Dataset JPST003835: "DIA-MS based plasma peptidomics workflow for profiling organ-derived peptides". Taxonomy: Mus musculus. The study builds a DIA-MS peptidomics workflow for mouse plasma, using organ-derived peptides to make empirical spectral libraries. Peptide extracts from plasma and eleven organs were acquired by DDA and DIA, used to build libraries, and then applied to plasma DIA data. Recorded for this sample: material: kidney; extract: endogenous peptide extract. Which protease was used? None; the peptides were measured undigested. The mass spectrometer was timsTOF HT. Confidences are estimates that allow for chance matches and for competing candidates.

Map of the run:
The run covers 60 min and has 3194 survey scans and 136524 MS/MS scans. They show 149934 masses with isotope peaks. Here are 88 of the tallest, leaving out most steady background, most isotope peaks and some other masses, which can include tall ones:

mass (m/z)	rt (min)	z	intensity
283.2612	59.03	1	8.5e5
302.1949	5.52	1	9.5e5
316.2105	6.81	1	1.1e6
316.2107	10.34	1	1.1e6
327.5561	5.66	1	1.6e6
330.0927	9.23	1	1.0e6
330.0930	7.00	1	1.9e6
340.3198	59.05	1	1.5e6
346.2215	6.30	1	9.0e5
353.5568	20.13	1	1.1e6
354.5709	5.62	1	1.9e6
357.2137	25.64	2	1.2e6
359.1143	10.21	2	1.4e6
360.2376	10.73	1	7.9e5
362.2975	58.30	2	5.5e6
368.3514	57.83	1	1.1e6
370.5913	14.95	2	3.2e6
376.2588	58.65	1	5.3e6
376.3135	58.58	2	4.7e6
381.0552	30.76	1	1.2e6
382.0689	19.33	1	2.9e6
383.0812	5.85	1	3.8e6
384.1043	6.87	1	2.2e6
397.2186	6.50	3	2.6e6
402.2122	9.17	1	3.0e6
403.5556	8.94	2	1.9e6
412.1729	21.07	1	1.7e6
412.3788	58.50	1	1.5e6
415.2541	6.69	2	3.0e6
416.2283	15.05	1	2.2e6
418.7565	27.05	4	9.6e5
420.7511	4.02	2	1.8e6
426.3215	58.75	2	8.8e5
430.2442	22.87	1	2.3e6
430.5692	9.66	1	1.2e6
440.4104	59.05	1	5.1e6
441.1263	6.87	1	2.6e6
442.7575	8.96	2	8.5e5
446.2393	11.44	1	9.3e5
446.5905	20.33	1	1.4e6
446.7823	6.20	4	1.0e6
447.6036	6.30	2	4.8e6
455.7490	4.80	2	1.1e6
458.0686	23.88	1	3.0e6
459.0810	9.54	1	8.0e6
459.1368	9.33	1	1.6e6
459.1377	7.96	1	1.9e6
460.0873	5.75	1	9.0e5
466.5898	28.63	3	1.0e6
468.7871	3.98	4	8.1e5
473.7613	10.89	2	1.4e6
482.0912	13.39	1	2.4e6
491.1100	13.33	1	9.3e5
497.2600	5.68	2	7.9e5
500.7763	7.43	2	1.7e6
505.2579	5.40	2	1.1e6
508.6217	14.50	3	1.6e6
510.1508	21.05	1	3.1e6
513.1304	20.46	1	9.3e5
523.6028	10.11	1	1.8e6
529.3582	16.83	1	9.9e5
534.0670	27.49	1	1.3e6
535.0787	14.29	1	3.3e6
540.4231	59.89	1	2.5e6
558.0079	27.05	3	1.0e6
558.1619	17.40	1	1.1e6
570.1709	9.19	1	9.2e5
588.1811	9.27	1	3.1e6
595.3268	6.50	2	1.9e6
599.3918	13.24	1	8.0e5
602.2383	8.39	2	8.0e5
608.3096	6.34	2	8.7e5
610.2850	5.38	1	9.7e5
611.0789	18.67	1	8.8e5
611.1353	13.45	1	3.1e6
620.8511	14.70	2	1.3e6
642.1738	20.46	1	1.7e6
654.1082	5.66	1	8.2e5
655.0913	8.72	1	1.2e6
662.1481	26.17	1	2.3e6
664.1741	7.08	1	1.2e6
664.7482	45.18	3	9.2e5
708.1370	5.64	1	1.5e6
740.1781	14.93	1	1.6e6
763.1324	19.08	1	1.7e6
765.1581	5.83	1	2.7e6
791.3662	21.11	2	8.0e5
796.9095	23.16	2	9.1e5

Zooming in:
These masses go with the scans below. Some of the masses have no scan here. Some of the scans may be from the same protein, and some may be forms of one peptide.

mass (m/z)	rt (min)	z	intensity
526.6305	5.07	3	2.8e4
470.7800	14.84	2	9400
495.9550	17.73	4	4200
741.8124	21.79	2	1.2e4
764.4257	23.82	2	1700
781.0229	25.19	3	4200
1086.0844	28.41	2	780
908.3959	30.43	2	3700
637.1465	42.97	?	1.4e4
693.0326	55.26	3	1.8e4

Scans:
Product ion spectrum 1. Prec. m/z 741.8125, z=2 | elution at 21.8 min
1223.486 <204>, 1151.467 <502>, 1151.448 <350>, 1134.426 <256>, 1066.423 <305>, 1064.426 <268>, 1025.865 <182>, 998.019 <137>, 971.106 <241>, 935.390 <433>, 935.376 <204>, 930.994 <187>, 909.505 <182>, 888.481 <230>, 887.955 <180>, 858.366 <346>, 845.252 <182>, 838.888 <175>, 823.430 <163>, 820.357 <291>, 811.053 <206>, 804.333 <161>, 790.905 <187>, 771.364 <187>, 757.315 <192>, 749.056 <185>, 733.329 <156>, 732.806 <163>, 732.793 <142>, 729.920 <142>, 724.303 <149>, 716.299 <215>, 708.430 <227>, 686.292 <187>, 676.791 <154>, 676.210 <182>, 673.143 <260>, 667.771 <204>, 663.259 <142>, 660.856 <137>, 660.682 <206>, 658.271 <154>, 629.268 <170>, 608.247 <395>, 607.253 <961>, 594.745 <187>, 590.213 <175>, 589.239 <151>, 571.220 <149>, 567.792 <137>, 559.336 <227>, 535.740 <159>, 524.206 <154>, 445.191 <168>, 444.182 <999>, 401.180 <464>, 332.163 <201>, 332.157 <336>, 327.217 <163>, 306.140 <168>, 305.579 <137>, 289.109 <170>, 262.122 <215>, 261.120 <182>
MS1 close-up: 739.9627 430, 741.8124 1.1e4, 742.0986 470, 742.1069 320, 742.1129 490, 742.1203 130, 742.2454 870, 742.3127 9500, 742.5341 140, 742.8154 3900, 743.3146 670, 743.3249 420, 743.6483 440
Top hit: (ac)-AFASEDNVYHSSN - confident
Annotated peaks: {"444.182": "y4", "607.253": "y5", "820.357": "y7", "935.390": "y8", "1064.426": "y9", "1151.467": "y10", "261.120": "b2", "332.163": "b3", "663.259": "b6", "289.109": "y3-18", "589.239": "y5-18", "590.213": "y5-17", "524.206": "y9-17^2+", "1134.426": "y10-17", "401.180": "b4-18", "858.366": "b8-18", "732.806": "prec-18^2+"}

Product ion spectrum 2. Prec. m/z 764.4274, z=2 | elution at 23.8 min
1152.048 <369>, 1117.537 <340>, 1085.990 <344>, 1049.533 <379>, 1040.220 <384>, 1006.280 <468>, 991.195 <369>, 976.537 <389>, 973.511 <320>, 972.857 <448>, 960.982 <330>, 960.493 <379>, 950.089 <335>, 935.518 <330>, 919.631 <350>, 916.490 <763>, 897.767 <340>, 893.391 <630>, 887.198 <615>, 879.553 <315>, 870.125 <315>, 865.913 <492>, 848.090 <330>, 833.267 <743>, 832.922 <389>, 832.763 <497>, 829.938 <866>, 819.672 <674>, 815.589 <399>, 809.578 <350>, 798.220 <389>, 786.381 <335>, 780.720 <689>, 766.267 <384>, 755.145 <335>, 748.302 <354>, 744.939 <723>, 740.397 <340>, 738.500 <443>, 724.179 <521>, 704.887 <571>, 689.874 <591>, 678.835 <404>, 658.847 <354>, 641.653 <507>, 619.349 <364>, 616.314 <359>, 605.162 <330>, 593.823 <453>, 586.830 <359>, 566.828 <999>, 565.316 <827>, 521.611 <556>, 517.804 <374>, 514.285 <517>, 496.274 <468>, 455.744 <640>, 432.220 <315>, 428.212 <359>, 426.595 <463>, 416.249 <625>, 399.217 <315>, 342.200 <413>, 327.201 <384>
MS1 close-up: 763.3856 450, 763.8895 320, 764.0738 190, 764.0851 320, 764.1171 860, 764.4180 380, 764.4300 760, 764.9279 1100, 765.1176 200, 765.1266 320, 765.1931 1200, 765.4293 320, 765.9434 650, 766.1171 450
Top hit: LVEGPPPPPEVPKTA - probable
Annotated peaks: {"416.249": "y4", "935.518": "y9", "565.316": "y11^2+", "593.823": "y12^2+", "342.200": "b3", "399.217": "b4", "496.274": "b5"}

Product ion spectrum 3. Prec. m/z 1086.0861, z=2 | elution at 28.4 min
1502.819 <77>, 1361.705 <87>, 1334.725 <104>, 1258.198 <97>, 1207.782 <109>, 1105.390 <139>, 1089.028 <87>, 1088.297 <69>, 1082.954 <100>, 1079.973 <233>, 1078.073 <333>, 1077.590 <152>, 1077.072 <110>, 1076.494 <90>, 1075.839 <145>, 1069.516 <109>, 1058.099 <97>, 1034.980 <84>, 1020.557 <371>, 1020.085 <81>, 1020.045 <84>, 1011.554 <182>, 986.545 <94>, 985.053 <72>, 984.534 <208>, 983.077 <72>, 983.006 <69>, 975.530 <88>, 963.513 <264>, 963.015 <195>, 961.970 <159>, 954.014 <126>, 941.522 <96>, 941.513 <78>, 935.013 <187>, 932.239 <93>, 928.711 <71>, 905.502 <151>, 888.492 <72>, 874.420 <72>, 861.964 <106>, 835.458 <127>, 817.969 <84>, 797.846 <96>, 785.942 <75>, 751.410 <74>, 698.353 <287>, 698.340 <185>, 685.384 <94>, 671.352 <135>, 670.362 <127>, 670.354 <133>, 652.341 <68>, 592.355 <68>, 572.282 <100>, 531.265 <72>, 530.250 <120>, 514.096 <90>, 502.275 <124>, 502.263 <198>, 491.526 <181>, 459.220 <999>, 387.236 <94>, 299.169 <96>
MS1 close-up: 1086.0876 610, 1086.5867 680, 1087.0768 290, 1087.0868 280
Top hit: FVGPTPAPAPAPRTLPAAPASAN - probable
Annotated peaks: {"459.220": "y5", "530.250": "y6", "698.340": "y8", "751.410": "y16^2+", "835.458": "y18^2+", "963.015": "y21^2+", "502.263": "b5", "670.354": "b7", "785.942": "b16^2+", "905.502": "b19^2+", "984.534": "b21^2+", "1020.045": "b22^2+", "954.014": "y21-18^2+", "652.341": "b7-18", "975.530": "b21-18^2+", "1011.554": "b22-17^2+", "1077.072": "prec-18^2+", "963.513": "y21^2+ iso1"}

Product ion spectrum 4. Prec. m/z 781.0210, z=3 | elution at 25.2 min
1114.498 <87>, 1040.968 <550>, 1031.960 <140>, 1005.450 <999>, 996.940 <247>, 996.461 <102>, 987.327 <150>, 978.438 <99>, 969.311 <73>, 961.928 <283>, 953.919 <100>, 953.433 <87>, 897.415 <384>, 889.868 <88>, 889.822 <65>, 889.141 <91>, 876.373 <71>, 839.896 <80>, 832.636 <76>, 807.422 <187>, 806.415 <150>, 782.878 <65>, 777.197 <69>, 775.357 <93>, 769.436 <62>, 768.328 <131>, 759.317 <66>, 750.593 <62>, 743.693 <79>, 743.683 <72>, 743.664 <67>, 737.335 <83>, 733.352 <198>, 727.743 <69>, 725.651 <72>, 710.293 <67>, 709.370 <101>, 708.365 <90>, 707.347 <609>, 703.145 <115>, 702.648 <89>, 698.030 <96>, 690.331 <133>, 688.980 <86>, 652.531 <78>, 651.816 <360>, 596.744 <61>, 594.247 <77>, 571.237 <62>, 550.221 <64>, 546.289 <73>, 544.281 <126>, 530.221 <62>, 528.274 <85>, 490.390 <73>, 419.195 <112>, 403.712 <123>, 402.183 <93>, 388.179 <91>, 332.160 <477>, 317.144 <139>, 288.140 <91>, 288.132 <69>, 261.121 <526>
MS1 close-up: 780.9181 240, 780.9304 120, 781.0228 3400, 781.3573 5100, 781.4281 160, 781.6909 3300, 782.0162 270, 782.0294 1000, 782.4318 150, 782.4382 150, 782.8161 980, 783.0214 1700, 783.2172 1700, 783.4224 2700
Top hit: (ac)-AFASEDNVYHSSNAVYRAPSN - confident
Annotated peaks: {"317.144": "y3", "388.179": "y4", "544.281": "y5", "707.347": "y6", "806.415": "y7", "403.712": "y7^2+", "651.816": "y12^2+", "733.352": "y13^2+", "782.878": "y14^2+", "839.896": "y15^2+", "897.415": "y16^2+", "961.928": "y17^2+", "1005.450": "y18^2+", "1040.968": "y19^2+", "1114.498": "y20^2+", "261.121": "b2", "332.160": "b3", "419.195": "b4", "876.373": "b8", "768.328": "b14^2+", "690.331": "y6-17", "953.433": "y17-17^2+", "996.461": "y18-18^2+", "996.940": "y18-17^2+", "1031.960": "y19-18^2+", "530.221": "b5-18", "759.317": "b14-18^2+", "775.357": "prec-17^3+"}

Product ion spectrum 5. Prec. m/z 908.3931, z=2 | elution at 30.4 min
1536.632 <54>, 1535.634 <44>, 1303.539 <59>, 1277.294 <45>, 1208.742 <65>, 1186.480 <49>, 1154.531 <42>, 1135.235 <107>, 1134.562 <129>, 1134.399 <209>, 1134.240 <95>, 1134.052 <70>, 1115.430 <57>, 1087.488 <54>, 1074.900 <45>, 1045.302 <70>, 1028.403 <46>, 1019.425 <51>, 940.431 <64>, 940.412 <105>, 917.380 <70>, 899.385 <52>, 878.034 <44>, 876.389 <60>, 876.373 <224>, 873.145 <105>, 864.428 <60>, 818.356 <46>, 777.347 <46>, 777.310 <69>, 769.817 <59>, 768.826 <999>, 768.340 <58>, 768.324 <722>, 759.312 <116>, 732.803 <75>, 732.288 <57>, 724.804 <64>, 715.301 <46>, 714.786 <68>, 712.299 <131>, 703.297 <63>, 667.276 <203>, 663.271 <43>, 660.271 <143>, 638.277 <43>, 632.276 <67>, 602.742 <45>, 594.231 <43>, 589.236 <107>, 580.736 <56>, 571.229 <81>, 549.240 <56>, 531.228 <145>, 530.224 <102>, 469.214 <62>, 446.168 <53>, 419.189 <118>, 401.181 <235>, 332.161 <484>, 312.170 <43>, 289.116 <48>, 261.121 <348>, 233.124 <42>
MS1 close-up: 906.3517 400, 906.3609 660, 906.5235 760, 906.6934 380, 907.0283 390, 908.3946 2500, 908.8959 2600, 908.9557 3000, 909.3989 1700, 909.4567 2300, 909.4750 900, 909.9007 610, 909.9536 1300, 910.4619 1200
Relative to scan 1, this peptide measures about 333.16 Da heavier. The peaks in common include scan 1's b2, b3 and b6. Moved by the same mass: scan 1's y4 to 777.347 (y7 here), y5 to 940.412 (y8 here).
Top hit: (ac)-AFASEDNVYHSSNAVY - confident
Annotated peaks: {"777.347": "y7", "940.412": "y8", "261.121": "b2", "332.161": "b3", "419.189": "b4", "663.271": "b6", "777.310": "b7", "876.373": "b8", "632.276": "b11^2+", "732.803": "b13^2+", "1535.634": "b14", "768.324": "b14^2+", "769.817": "y14-17^2+", "401.181": "b4-18", "530.224": "b5-18", "667.276": "b12-17^2+", "759.312": "b14-18^2+", "233.124": "a2", "899.385": "prec-18^2+", "289.116": "int. SSN", "768.826": "b14^2+ iso1", "1536.632": "b14 iso1"}

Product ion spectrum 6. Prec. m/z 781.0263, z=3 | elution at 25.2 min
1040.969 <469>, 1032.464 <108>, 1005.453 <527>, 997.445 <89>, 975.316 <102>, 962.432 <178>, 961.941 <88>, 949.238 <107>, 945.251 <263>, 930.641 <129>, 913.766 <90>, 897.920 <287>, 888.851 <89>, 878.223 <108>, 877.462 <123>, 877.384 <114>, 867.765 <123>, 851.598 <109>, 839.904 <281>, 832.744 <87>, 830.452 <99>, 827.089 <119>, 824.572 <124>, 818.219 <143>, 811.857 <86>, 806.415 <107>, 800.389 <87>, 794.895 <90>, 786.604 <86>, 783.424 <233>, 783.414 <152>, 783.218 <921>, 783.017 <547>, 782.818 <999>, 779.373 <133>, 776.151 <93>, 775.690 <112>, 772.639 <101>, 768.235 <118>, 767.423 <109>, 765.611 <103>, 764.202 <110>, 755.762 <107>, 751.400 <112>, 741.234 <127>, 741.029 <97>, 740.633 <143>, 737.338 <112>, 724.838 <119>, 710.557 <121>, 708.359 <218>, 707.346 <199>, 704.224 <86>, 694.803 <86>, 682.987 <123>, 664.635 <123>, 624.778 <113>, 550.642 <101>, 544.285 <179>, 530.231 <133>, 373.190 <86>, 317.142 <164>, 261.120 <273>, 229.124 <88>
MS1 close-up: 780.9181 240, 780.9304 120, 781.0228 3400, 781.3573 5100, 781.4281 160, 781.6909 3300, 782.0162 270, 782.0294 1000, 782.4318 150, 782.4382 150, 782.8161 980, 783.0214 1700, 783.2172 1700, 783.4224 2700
Same precursor as scan 4 and at about the same time. The peaks in common include scan 4's y3, y5, y6, y7, y15^2+, y17^2+, y18^2+ and y19^2+.
Top hit: (ac)-AFASEDNVYHSSNAVYRAPSN - probable
Annotated peaks: {"317.142": "y3", "544.285": "y5", "707.346": "y6", "806.415": "y7", "877.462": "y8", "839.904": "y15^2+", "961.941": "y17^2+", "1005.453": "y18^2+", "1040.969": "y19^2+", "261.120": "b2", "724.838": "y13-17^2+", "1032.464": "y19-17^2+", "530.231": "b5-18"}

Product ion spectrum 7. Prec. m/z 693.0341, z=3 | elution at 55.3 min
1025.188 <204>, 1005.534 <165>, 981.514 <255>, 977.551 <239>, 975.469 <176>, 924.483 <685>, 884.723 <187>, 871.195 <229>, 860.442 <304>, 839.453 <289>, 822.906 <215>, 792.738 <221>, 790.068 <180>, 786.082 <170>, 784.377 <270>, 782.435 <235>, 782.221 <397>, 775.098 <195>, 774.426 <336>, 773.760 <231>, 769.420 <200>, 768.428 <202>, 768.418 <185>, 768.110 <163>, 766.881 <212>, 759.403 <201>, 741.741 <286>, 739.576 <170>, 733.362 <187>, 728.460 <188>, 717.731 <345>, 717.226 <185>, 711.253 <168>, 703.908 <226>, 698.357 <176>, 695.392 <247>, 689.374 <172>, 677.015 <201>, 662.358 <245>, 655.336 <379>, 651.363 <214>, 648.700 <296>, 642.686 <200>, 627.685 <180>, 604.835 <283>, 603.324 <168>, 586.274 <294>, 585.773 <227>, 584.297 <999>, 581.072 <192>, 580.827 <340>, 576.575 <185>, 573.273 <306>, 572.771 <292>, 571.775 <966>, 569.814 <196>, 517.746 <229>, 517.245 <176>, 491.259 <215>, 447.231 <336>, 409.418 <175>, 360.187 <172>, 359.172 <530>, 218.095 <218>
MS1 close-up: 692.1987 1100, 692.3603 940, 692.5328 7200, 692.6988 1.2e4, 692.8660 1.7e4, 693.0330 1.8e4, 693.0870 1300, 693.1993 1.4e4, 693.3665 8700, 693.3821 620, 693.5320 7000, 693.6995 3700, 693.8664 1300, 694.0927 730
Top hit: not identified

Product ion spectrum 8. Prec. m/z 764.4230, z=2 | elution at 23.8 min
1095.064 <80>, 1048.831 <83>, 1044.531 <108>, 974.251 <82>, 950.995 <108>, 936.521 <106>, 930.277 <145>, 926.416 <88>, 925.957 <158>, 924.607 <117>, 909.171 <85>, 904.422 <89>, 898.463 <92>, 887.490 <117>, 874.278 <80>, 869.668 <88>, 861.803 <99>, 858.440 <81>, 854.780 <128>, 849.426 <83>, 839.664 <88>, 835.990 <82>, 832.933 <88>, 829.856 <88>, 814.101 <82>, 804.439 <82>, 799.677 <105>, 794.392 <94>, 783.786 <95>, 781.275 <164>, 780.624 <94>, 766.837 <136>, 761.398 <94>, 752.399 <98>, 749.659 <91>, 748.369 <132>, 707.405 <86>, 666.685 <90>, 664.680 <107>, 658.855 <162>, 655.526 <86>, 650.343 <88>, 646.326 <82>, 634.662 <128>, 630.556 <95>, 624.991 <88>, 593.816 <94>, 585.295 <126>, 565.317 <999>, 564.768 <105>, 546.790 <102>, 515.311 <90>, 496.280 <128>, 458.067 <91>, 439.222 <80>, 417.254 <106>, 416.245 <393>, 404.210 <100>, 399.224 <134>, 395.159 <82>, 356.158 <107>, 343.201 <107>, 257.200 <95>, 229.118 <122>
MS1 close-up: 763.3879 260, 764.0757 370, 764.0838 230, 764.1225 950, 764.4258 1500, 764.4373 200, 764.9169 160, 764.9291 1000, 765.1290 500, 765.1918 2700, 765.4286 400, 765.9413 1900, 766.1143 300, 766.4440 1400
The same precursor as scan 2 and at about the same time. The peaks in common include scan 2's b4, b5, y4, y11^2+ and y12^2+.
Top hit: LVEGPPPPPEVPKTA - probable
Annotated peaks: {"416.245": "y4", "515.311": "y5", "565.317": "y11^2+", "593.816": "y12^2+", "399.224": "b4", "496.280": "b5"}

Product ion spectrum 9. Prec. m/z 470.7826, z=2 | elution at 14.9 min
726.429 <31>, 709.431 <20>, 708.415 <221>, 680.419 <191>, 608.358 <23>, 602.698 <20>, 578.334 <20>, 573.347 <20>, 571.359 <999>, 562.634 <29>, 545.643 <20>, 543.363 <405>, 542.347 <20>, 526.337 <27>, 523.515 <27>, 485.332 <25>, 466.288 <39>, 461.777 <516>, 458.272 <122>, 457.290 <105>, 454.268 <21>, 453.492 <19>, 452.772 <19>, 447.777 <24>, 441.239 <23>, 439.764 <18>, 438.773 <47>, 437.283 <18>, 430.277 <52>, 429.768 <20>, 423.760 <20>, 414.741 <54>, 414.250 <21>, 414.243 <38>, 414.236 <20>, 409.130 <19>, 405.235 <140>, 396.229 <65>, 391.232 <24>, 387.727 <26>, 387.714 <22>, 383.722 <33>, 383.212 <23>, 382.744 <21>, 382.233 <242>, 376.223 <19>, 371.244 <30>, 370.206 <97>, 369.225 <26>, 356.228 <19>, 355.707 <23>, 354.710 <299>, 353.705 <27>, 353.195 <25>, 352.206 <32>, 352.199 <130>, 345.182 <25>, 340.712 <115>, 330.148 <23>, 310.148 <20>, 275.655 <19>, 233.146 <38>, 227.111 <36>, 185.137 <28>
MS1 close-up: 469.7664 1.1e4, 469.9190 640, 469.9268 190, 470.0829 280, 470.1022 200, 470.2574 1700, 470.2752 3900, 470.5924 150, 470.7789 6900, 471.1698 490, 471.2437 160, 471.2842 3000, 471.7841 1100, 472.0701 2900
Top hit: SRTIIHTL - probable
Annotated peaks: {"233.146": "y2", "370.206": "y3", "345.182": "b3", "458.272": "b4", "571.359": "b5", "708.415": "b6", "354.710": "b6^2+", "405.235": "b7^2+", "352.199": "y3-18", "227.111": "b2-17", "441.239": "b4-17", "396.229": "b7-18^2+", "430.277": "a4", "543.363": "a5", "680.419": "a6", "461.777": "prec-18^2+"}

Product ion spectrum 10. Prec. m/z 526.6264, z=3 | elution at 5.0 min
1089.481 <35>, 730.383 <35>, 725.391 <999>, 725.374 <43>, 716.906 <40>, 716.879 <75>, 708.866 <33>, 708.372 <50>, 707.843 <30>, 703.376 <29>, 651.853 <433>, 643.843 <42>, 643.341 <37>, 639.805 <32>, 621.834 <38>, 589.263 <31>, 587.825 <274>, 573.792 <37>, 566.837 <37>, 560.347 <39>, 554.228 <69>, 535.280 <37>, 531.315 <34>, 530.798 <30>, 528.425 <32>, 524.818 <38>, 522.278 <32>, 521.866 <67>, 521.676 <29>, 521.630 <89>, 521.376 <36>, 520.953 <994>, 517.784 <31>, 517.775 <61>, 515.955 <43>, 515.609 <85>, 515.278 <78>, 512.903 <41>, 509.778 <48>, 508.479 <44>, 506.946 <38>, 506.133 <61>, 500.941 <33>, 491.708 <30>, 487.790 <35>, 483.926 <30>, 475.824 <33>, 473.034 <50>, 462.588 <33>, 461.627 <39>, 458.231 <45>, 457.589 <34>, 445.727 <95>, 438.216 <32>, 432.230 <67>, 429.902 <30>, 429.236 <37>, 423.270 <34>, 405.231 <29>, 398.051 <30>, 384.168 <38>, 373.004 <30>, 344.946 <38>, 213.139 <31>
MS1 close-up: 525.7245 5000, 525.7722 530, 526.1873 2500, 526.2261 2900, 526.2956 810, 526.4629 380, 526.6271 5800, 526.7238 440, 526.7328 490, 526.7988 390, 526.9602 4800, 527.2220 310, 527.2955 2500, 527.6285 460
Top hit: KFQNSERKKAWR - confident
Annotated peaks: {"432.230": "y3", "530.798": "y8^2+", "587.825": "y9^2+", "651.853": "y10^2+", "725.391": "y11^2+", "483.926": "y11^3+", "445.727": "b7^2+", "509.778": "b8^2+", "643.341": "y10-17^2+", "716.879": "y11-17^2+", "520.953": "prec-17^3+", "643.843": "y10-17^2+ iso1"}

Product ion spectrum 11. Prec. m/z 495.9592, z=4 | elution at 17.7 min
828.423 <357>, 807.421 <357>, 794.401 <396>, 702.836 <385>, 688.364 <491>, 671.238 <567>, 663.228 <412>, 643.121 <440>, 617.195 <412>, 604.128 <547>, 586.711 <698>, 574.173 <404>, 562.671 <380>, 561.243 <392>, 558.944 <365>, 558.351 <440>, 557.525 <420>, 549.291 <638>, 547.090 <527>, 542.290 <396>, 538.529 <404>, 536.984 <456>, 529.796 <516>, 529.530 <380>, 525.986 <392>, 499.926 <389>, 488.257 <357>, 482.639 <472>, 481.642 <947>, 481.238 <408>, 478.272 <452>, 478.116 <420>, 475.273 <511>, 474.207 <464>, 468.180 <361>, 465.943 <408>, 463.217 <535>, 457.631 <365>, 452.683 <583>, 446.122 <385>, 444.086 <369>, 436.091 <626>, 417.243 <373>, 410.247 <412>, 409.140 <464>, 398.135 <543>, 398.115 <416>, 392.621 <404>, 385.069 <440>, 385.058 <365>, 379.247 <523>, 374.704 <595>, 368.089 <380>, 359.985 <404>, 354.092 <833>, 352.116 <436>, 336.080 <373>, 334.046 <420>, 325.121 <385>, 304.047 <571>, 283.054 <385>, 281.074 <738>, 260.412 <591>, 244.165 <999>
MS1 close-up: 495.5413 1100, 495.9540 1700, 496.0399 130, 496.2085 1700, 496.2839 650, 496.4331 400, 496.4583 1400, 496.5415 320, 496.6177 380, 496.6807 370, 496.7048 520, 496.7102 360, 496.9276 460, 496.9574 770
Top hit: not identified

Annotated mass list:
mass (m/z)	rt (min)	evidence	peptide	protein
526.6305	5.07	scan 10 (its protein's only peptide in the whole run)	KFQNSERKKAWR	Nupr1 (rests on one peptide)
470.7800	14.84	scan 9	SRTIIHTL	Mrpl22
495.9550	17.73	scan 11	no label	-
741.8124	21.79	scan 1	(ac)-AFASEDNVYHSSN	Slc29a3
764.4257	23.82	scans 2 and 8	LVEGPPPPPEVPKTA	Mrpl22
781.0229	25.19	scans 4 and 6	(ac)-AFASEDNVYHSSNAVYRAPSN	Slc29a3
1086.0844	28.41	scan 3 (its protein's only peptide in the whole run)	FVGPTPAPAPAPRTLPAAPASAN	Phactr4 (rests on one peptide)
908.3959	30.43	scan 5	(ac)-AFASEDNVYHSSNAVY	Slc29a3
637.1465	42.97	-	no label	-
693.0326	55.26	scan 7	no label	-

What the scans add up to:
- Scans 1, 4, 5 and 6: 3 peptides of Equilibrative nucleoside transporter 3 (Slc29a3, Q99P65). These scans cover residues 2-22 of its 475 residues.
- Scans 2, 8 and 9: 2 peptides of Large ribosomal subunit protein uL22m (Mrpl22, Q8BU88). These scans cover residues 172-186 and 199-206 of its 206 residues.